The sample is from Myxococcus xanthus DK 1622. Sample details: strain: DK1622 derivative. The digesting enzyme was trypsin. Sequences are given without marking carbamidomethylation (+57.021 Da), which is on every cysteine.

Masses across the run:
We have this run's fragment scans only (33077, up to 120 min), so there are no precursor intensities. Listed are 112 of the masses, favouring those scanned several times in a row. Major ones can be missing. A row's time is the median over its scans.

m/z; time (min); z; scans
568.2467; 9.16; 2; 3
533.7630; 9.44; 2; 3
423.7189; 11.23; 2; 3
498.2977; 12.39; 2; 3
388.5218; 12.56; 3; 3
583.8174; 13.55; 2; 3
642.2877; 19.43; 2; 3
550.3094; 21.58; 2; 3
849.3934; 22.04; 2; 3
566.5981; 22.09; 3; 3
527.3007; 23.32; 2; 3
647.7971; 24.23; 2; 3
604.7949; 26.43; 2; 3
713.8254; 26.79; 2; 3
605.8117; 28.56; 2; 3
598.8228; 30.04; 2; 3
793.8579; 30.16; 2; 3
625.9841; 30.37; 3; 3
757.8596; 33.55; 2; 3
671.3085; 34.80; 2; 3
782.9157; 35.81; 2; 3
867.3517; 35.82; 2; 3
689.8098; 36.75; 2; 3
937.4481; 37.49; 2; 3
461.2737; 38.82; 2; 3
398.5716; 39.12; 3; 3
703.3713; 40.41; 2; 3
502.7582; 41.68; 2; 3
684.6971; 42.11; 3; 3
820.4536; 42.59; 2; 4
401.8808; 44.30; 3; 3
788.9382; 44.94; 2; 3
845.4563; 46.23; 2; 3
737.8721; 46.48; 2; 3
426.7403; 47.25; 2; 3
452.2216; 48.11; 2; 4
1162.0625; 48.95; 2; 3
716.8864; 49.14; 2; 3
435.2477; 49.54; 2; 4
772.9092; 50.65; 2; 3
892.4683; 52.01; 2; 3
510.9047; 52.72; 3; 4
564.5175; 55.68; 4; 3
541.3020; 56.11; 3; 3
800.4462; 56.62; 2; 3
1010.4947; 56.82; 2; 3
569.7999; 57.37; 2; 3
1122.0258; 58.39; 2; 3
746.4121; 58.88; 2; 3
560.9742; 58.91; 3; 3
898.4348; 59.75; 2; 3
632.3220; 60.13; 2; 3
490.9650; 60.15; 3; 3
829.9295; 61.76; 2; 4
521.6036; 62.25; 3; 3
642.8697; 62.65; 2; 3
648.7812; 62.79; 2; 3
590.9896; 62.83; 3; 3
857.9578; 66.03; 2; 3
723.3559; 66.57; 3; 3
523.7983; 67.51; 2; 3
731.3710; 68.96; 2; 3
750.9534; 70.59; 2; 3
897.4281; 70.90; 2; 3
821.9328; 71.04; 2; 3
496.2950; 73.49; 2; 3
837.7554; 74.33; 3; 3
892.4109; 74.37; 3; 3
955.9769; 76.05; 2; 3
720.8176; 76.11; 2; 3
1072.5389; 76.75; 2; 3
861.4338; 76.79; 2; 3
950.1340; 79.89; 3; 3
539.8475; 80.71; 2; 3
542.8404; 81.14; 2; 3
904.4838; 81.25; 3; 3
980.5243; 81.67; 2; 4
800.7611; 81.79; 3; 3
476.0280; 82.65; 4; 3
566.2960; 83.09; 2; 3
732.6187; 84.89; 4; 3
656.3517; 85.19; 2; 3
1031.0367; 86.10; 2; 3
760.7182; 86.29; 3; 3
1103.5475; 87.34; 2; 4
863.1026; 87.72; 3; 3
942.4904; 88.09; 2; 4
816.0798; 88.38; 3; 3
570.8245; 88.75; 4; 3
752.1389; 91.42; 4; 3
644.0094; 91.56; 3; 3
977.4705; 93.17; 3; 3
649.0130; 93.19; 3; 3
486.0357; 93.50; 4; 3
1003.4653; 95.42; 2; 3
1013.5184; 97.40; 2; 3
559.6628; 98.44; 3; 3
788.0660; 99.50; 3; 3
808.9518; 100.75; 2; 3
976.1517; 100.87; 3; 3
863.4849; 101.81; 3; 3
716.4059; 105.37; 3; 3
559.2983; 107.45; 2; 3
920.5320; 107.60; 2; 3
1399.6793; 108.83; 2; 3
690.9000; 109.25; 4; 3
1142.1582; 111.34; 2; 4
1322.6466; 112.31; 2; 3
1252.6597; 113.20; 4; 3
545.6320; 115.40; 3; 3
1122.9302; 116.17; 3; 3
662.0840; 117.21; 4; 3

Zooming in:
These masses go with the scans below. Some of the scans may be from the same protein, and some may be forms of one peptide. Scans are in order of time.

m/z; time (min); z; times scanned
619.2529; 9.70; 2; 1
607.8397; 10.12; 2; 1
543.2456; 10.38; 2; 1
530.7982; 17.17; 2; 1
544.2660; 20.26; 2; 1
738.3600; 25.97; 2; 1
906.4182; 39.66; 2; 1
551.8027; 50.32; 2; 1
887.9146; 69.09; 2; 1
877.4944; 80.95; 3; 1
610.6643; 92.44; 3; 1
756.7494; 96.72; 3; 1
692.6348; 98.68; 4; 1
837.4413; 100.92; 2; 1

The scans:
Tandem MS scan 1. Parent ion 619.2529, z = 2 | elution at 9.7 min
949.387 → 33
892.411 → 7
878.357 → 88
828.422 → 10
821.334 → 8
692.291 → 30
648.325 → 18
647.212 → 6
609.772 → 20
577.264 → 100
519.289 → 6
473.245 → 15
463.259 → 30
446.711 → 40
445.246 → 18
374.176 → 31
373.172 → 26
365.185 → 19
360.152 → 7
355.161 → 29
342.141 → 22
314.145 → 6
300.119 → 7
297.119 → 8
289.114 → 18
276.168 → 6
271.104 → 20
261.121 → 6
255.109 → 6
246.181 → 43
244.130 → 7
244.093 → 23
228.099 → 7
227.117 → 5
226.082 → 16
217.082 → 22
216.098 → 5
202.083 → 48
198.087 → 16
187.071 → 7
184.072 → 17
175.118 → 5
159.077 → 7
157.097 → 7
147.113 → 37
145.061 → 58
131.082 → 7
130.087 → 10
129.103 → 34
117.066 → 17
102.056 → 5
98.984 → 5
Plausible peptides:
1. SGGSAGEDPDSMK	confident, 99%
Annotated peaks:
577.264  y5
878.357  y8
145.061  b2
202.083  b3
147.113  y1
129.103  y1-H2O
949.387  y9
692.291  y6
342.141  b5-H2O
271.104  b4-H2O
365.185  y3
289.114  b4
184.072  b3-H2O
117.066  a2
198.087  internal-GSA-H2O
130.087  y1-NH3
821.334  y7
159.077  internal-SA
131.082  internal-SA-CO
360.152  b5
300.119  internal-PDS
187.071  internal-GE
261.121  a4
216.098  internal-GSA
102.056  immonium E

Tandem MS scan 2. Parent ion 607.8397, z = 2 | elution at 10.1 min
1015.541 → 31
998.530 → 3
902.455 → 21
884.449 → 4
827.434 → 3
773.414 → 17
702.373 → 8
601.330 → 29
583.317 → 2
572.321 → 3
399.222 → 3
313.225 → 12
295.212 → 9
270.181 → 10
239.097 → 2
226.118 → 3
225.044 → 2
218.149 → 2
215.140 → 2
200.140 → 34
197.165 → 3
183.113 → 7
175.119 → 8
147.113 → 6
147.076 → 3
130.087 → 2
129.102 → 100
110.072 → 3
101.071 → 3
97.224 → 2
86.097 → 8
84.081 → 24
Plausible peptides:
1. AKLEATPQGTAK	confident, 99%
Annotated peaks:
129.102  y1-H2O
200.140  b2
1015.541  y10
601.330  y6
84.081  immonium K-NH3
902.455  y9
773.414  y8
313.225  b3
295.212  b3-H2O
702.373  y7
86.097  immonium L/I
183.113  b2-NH3
147.113  y1
884.449  y9-H2O
572.321  y11++
101.071  immonium Q
226.118  internal-PQ
583.317  y6-H2O
130.087  y1-NH3
218.149  y2

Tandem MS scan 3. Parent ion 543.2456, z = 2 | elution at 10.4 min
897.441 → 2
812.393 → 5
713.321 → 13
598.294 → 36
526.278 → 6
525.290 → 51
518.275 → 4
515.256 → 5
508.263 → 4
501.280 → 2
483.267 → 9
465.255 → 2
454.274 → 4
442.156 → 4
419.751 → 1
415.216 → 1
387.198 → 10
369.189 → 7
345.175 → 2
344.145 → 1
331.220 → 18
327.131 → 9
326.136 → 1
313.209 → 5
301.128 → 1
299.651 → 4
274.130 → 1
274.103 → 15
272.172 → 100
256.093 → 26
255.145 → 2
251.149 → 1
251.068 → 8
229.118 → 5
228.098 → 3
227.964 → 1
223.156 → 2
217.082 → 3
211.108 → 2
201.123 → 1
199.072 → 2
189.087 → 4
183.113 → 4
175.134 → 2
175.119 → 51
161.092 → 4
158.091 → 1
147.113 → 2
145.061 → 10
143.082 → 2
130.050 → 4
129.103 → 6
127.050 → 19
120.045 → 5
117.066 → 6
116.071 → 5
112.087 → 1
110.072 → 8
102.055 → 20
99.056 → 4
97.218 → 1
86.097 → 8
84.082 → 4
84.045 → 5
Plausible peptides:
1. GSEVDPNDPR	confident, 99%
Annotated peaks:
272.172  y2
175.119  y1
598.294  y5
256.093  b3-H2O
102.055  immonium E
127.050  b2-H2O
274.103  b3
713.321  y6
387.198  y3
145.061  b2
327.131  internal-DPN
369.189  y3-H2O
117.066  a2
84.045  immonium E-H2O
812.393  y7
229.118  internal-EV
442.156  internal-DPND
299.651  y5++
189.087  internal-SE-CO
217.082  internal-SE
211.108  internal-EV-H2O
255.145  y2-NH3
199.072  internal-SE-H2O
201.123  internal-EV-CO
326.136  internal-EVD-H2O
112.087  immonium R-NH3
344.145  internal-EVD
158.091  y1-NH3

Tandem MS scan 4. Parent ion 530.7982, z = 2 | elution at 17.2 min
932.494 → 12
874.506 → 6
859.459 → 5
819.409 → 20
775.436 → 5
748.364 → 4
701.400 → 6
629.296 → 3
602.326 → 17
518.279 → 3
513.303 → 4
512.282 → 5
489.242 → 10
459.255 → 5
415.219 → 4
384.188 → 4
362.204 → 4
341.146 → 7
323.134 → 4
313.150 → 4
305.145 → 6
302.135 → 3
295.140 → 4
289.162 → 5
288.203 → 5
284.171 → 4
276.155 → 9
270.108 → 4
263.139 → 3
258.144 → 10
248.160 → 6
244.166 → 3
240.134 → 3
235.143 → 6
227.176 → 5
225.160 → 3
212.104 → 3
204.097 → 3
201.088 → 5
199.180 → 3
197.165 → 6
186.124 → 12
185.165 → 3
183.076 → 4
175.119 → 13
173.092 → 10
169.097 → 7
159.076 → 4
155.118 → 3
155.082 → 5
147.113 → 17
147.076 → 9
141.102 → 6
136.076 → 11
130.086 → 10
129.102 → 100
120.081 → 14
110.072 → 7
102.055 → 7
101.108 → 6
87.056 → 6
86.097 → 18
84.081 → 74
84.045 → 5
Plausible peptides:
1. KLATELEEK	confident, 99%
Annotated peaks:
129.102  y1-H2O
84.081  immonium K-NH3
819.409  y7
86.097  immonium L/I
147.113  y1
932.494  y8
258.144  y2-H2O
130.086  y1-NH3
276.155  y2
102.055  immonium E
101.108  a1
84.045  immonium E-H2O
748.364  y6
518.279  y4
225.160  b2-NH3

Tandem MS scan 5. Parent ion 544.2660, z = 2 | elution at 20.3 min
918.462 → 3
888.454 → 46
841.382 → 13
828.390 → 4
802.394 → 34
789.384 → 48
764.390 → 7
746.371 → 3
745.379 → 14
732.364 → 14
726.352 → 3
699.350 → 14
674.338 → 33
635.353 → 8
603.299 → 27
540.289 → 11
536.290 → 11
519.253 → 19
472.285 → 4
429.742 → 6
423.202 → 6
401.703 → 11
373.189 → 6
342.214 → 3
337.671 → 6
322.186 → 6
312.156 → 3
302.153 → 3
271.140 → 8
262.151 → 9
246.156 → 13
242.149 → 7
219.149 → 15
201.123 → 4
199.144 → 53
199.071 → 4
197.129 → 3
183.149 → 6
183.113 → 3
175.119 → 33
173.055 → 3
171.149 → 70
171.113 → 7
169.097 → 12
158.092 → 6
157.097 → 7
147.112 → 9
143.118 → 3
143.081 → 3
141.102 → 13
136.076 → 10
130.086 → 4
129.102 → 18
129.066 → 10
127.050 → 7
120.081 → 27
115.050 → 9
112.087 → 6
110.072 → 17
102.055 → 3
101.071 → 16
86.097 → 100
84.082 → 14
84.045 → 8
Plausible peptides:
1. GDLGAAGSHFR	confident, 99%
Annotated peaks:
86.097  immonium L/I
802.394  y8
175.119  y1
674.338  y6
120.081  immonium F
603.299  y5
110.072  immonium H
745.379  y7
401.703  y8++
242.149  internal-LGA
337.671  y6++
373.189  y7++
112.087  immonium R-NH3
322.186  y2
158.092  y1-NH3
173.055  b2
302.153  y5++

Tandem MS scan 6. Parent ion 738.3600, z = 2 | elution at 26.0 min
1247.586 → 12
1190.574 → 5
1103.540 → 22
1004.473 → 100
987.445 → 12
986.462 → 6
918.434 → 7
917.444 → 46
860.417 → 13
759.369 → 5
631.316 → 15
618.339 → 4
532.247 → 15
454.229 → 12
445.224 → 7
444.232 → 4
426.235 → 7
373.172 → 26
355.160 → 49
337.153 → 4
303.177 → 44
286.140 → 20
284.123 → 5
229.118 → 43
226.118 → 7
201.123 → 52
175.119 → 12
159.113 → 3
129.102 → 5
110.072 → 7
Plausible peptides:
1. DLGSVSGTQVNDQR	confident, 99%
Annotated peaks:
1004.473  y9
201.123  a2
355.160  b4-H2O
917.444  y8
303.177  y2
229.118  b2
373.172  b4
1103.540  y10
286.140  b3
631.316  y5
532.247  y4
860.417  y7
175.119  y1
1247.586  y12
454.229  b5-H2O
987.445  y9-NH3
986.462  y9-H2O
1190.574  y11
759.369  y6

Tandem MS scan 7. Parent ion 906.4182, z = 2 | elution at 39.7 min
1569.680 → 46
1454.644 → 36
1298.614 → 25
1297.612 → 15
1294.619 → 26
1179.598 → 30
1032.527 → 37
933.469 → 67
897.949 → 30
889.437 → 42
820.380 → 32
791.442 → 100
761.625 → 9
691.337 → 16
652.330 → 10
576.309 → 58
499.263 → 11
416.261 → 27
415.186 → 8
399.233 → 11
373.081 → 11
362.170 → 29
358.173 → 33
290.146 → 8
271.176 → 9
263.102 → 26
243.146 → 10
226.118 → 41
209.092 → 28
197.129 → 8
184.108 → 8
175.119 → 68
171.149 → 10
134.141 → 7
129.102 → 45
Plausible peptides:
1. NKDCDFVLEDQSVSR	confident, 99%
Annotated peaks:
175.119  y1
933.469  y8
576.309  y5
1569.680  y13
226.118  b2-NH3
1032.527  y9
1454.644  y12
358.173  b3
820.380  y7
1179.598  y10
362.170  internal-DFV
1294.619  y11
263.102  internal-DF
691.337  y6
243.146  b2

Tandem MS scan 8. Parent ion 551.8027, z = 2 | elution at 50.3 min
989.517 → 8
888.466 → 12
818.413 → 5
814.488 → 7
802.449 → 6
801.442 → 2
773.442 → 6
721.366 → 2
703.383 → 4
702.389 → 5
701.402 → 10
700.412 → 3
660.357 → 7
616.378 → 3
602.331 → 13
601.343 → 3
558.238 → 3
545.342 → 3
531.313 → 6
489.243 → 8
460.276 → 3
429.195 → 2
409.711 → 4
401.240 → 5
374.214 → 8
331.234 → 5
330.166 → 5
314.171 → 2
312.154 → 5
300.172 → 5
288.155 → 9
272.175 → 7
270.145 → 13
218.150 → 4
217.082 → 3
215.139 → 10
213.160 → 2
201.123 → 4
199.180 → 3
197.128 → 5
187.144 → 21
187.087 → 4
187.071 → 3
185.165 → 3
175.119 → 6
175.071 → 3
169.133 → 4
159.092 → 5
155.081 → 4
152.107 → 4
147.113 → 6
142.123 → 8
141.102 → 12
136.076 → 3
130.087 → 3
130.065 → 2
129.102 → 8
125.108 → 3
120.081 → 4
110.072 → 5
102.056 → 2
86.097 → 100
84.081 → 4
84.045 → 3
Plausible peptides:
1. LTDLEAELAK	confident, 99%
Annotated peaks:
86.097  immonium L/I
187.144  a2
888.466  y8
215.139  b2
129.102  y1-H2O
989.517  y9
660.357  y6
531.313  y5
147.113  y1
773.442  y7
331.234  y3
312.154  b3-H2O
197.128  b2-H2O
330.166  b3
218.150  y2
201.123  y2-NH3
84.081  immonium K-NH3
130.087  y1-NH3
460.276  y4
84.045  immonium E-H2O
217.082  internal-TD
102.056  immonium E
429.195  internal-DLEA
314.171  internal-LEA
Probable co-eluting peptide: SSILVINAAGR [z=2] - b2 175.071, y1 175.119, b3 288.155, y4 374.214, b4 401.240, y6 601.343, y7 700.412

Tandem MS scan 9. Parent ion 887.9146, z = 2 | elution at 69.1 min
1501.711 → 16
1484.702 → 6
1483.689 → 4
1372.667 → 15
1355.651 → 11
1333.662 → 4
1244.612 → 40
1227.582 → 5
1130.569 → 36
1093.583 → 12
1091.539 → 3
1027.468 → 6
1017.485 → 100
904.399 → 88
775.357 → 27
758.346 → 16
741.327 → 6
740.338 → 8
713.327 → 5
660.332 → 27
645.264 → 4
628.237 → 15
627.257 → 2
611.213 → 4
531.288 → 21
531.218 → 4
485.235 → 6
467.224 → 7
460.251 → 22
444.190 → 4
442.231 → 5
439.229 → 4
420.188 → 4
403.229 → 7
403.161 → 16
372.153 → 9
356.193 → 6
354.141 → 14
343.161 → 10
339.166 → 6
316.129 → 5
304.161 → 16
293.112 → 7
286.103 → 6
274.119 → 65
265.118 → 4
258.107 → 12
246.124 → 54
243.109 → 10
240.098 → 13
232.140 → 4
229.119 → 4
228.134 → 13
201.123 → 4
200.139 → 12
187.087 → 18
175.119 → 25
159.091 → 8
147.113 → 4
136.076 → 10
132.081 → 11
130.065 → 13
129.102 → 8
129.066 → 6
Plausible peptides:
1. SWEQNLIEDEAGVER	confident, 99%
Annotated peaks:
1017.485  y9
904.399  y8
274.119  b2
246.124  a2
1244.612  y11
1130.569  y10
660.332  y6
775.357  y7
175.119  y1
460.251  y4
531.288  y5
1501.711  y13
304.161  y2
758.346  b6
403.161  b3
1372.667  y12
628.237  b5-NH3
354.141  internal-EQN-H2O
228.134  internal-NL
240.098  internal-EQ-H2O
258.107  internal-EQ
200.139  internal-NL-CO
1355.651  y12-NH3
243.109  internal-QN
372.153  internal-EQN
740.338  b6-H2O
159.091  immonium W
403.229  y3
356.193  internal-QNL
741.327  b6-NH3
485.235  internal-EQNL
129.066  internal-AG
1484.702  y13-H2O isotope
1227.582  y11-NH3
316.129  internal-WE
1483.689  y13-H2O
645.264  b5
444.190  y8-NH3++
229.119  internal-VE
201.123  internal-VE-CO
531.218  b4
627.257  b5-H2O

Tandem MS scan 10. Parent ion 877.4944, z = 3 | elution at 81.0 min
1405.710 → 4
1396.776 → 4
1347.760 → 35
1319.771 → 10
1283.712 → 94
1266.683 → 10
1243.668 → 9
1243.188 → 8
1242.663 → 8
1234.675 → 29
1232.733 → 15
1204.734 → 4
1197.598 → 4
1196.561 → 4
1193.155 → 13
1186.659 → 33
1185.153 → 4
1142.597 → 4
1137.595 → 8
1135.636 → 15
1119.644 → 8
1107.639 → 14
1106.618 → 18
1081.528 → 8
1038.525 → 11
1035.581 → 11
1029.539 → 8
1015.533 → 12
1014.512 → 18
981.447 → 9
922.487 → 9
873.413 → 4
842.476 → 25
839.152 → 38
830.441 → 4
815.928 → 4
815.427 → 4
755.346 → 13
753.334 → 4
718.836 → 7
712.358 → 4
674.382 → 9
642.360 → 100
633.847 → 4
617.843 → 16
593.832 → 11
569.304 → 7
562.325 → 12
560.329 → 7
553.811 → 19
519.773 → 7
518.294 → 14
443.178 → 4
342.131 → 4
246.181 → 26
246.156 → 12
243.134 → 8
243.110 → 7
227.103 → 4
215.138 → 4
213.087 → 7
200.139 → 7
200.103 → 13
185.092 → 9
Plausible peptides:
1. DPETIRPLIAQLPPLNRPAYEVK	confident, 99%
Annotated peaks:
642.360  y11++
1283.712  y11
839.152  y22+++
1347.760  b12
1186.659  y10
1234.675  b11
246.181  y2
553.811  b10++
1106.618  b10
617.843  b11++
518.294  b9++
200.103  internal-AQ
1193.155  b21++
593.832  y10++
1035.581  b9
1266.683  y11-NH3
1319.771  a12
674.382  b12++
185.092  a2
922.487  b8
1242.663  b22++
213.087  b2
443.178  b4
215.138  internal-TI
227.103  internal-PE
712.358  b6
633.847  y11-NH3++
342.131  b3
1396.776  y12

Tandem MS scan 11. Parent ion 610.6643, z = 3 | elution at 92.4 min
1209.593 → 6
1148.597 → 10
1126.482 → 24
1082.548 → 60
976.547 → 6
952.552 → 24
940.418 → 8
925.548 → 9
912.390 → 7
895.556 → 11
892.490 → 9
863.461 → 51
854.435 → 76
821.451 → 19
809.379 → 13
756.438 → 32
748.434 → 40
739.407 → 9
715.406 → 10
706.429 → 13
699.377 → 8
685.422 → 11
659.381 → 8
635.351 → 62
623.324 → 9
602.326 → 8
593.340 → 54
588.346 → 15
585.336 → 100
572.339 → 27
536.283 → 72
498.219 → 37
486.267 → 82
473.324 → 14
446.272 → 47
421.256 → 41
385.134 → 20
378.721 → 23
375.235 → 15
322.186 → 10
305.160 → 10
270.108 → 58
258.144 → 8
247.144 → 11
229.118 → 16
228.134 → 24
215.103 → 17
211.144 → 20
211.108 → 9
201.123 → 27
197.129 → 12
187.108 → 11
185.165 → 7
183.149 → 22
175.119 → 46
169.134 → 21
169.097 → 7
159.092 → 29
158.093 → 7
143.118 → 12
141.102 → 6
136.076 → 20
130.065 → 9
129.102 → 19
Plausible peptides:
1. RLTDVPGDLDLVDVFR	confident, 99%
Annotated peaks:
585.336  b5
486.267  b4
854.435  b8
536.283  y4
635.351  y5
1082.548  b10
270.108  internal-PGD
863.461  y7
175.119  y1
421.256  y3
748.434  y6
498.219  internal-PGDLD
201.123  internal-DL-CO
169.134  internal-VP-CO
229.118  internal-DL
197.129  internal-VP
247.144  internal-VF
1148.597  y10
322.186  y2
305.160  y2-NH3
739.407  b7
623.324  y11++
158.093  y1-NH3
976.547  y8
Probable co-eluting peptide: VDIASHDAMADLFASLR [z=3] - b2 215.103, y3 375.235, y4 446.272, y5 593.340, y6 706.429, b8 809.379, y7 821.451, y8 892.490, b9 940.418, b11 1126.482, y11 1209.593

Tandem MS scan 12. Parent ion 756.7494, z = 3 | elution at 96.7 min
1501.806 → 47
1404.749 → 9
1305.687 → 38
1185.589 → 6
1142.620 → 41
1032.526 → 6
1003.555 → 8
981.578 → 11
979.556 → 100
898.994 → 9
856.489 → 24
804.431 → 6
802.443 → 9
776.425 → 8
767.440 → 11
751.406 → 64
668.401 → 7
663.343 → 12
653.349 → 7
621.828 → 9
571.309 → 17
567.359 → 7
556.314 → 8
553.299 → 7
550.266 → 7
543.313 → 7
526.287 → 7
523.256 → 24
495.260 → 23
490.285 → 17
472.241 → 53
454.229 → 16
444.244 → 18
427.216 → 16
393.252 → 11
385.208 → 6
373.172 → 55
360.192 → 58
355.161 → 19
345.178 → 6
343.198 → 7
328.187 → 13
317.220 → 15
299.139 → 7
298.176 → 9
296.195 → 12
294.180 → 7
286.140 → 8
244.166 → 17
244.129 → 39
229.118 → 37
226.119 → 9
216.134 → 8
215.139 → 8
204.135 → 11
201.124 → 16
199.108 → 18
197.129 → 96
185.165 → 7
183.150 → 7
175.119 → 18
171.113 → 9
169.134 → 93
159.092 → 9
Plausible peptides:
1. SGVEVVPVPVYYPDVTHILGK	confident, 99%
Annotated peaks:
979.556  y9
197.129  internal-VP
169.134  internal-VP-CO
751.406  y13++
360.192  internal-PVY
373.172  b4
472.241  b5
1501.806  y13
1142.620  y10
244.129  b3
1305.687  y11
229.118  internal-VE
523.256  internal-PVYY
355.161  b4-H2O
444.244  a5
571.309  b6
490.285  y9++
454.229  b5-H2O
201.124  internal-VT
317.220  y3
328.187  internal-VEV
663.343  internal-PDVTHI
296.195  internal-VVP
393.252  internal-VPVP
767.440  b8
204.135  y2
1404.749  y12
898.994  y16++
171.113  internal-LG
226.119  b3-H2O
286.140  internal-GVE
556.314  internal-PVPVY
216.134  a3
668.401  y6
553.299  b6-H2O
543.313  a6
653.349  y11++
567.359  y5
294.180  internal-PVP
550.266  internal-PDVTH
345.178  a4
385.208  internal-GVEV

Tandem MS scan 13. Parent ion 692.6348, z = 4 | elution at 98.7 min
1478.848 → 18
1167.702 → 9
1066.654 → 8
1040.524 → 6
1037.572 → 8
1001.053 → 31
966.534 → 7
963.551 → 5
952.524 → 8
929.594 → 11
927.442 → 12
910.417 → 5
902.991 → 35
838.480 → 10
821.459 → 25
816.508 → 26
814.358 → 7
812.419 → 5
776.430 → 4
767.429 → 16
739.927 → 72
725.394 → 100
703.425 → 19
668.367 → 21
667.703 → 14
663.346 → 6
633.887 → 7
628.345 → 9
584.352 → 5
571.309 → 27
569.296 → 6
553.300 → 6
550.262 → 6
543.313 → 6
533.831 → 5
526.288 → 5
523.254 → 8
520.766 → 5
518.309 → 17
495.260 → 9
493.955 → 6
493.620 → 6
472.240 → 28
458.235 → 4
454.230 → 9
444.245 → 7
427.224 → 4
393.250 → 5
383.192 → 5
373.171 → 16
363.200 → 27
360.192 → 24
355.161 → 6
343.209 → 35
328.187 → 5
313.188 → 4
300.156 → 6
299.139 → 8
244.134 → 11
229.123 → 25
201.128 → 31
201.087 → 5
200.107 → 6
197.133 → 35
Relative to scan 12, this peptide measures about 499.28 Da heavier. The peaks in common include scan 12's b4, b5, b6 and b8. Moved by the same mass: that scan's y2 to 703.425 (y6 here), y3 to 816.508 (y7 here), y5 to 1066.654 (y9 here), y6 to 1167.702 (y10 here), y9 to 1478.848 (y13 here).
Plausible peptides:
1. SGVEVVPVPVYYPDVTHILGKPVFR	confident, 99%
Annotated peaks:
739.927  y13++
902.991  y15++
1001.053  y17++
472.240  b5
571.309  b6
816.508  y7
821.459  y14++
360.192  internal-PVY
668.367  b7
703.425  y6
1478.848  y13
518.309  y4
767.429  b8
373.171  b4
667.703  y17+++
929.594  y8
454.230  b5-H2O
1167.702  y10
952.524  y16++
1066.654  y9
523.254  internal-PVYY
633.887  y11++
444.245  a5
493.955  y13+++ isotope
550.262  internal-PDVTH
663.346  internal-PDVTHI
543.313  a6
355.161  b4-H2O
493.620  y13+++
553.300  b6-H2O
393.250  internal-VPVP
584.352  y10++
533.831  y9++
328.187  internal-VEV
963.551  b10
Probable co-eluting peptide: DIAEANAELLAQLPGIDPAR [z=3] - b3 300.156, y3 343.209, y4 458.235, y6 628.345, y7 725.394, b8 814.358, y8 838.480, b9 927.442, y9 966.534, y10 1037.572, b10 1040.524

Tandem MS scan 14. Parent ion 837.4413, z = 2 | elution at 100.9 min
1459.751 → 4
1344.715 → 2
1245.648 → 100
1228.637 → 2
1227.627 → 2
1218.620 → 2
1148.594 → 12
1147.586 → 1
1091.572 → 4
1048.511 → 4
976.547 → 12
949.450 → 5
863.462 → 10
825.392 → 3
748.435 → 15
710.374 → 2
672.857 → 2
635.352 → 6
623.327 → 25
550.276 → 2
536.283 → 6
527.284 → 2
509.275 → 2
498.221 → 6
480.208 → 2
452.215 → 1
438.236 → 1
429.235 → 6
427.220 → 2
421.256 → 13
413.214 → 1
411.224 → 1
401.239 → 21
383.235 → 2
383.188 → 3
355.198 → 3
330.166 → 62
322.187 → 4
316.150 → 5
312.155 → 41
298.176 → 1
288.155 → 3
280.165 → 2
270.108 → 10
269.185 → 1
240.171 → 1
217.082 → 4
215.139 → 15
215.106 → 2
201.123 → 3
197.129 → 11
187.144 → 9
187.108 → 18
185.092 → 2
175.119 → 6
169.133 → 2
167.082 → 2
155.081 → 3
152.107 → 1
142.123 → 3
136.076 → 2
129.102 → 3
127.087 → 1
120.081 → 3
Relative to scan 11, this peptide measures about 156.10 Da lighter. The peaks in common include that scan's y3, y4, y5, y6, y7, y8, y10 and y11++. Shifted by that mass: scan 11's b4 to 330.166 (b3 here), b5 to 429.235 (b4 here).
Plausible peptides:
1. LTDVPGDLDLVDVFR	confident, 99%
Annotated peaks:
1245.648  y11
330.166  b3
312.155  b3-H2O
623.327  y11++
401.239  a4
215.139  b2
748.435  y6
421.256  y3
1148.594  y10
976.547  y8
197.129  b2-H2O
270.108  internal-PGD
863.462  y7
187.144  a2
498.221  internal-PGDLD
429.235  b4
536.283  y4
635.352  y5
175.119  y1
316.150  internal-TDV
1091.572  y9
1459.751  y13
322.187  y2
217.082  internal-TD
120.081  immonium F
155.081  internal-PG
672.857  y12++
1344.715  y12
1228.637  y11-H2O isotope
1227.627  y11-H2O
411.224  b4-H2O
127.087  internal-PG-CO

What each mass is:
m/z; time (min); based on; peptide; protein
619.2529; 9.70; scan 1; SGGSAGEDPDSMK; FHA domain/tetratricopeptide repeat protein (Q1D9D4)
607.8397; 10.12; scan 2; AKLEATPQGTAK; FHA domain/tetratricopeptide repeat protein (Q1D9D4)
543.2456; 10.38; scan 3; GSEVDPNDPR; FHA domain/tetratricopeptide repeat protein (Q1D9D4)
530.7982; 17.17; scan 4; KLATELEEK; FHA domain/tetratricopeptide repeat protein (Q1D9D4)
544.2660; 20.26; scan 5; GDLGAAGSHFR; FHA domain/tetratricopeptide repeat protein (Q1D9D4)
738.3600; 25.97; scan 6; DLGSVSGTQVNDQR; FHA domain/tetratricopeptide repeat protein (Q1D9D4)
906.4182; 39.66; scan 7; NKDCDFVLEDQSVSR; FHA domain/tetratricopeptide repeat protein (Q1D9D4)
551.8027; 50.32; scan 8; LTDLEAELAK; FHA domain/tetratricopeptide repeat protein (Q1D9D4)
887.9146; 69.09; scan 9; SWEQNLIEDEAGVER; CoA binding domain protein (Q1DAX2)
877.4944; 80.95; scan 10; DPETIRPLIAQLPPLNRPAYEVK; FHA domain/tetratricopeptide repeat protein (Q1D9D4)
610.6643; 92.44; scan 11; RLTDVPGDLDLVDVFR; CoA binding domain protein (Q1DAX2)
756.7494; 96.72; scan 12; SGVEVVPVPVYYPDVTHILGK; CoA binding domain protein (Q1DAX2)
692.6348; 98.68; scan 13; SGVEVVPVPVYYPDVTHILGKPVFR; CoA binding domain protein (Q1DAX2)
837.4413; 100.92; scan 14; LTDVPGDLDLVDVFR; CoA binding domain protein (Q1DAX2)

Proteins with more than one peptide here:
- Scans 1, 2, 3, 4, 5, 6, 7, 8 and 10: 9 peptides of FHA domain/tetratricopeptide repeat protein (MXAN_2520, Q1D9D4). These scans cover residues 16-28, 134-148, 164-177, 242-251, 408-419, 426-434, 451-483 and 623-633 of its 704 residues.
- Scans 9, 11, 12, 13 and 14: 5 peptides of CoA binding domain protein (MXAN_1966, Q1DAX2). These scans cover residues 2-16 and 49-89 of its 147 residues.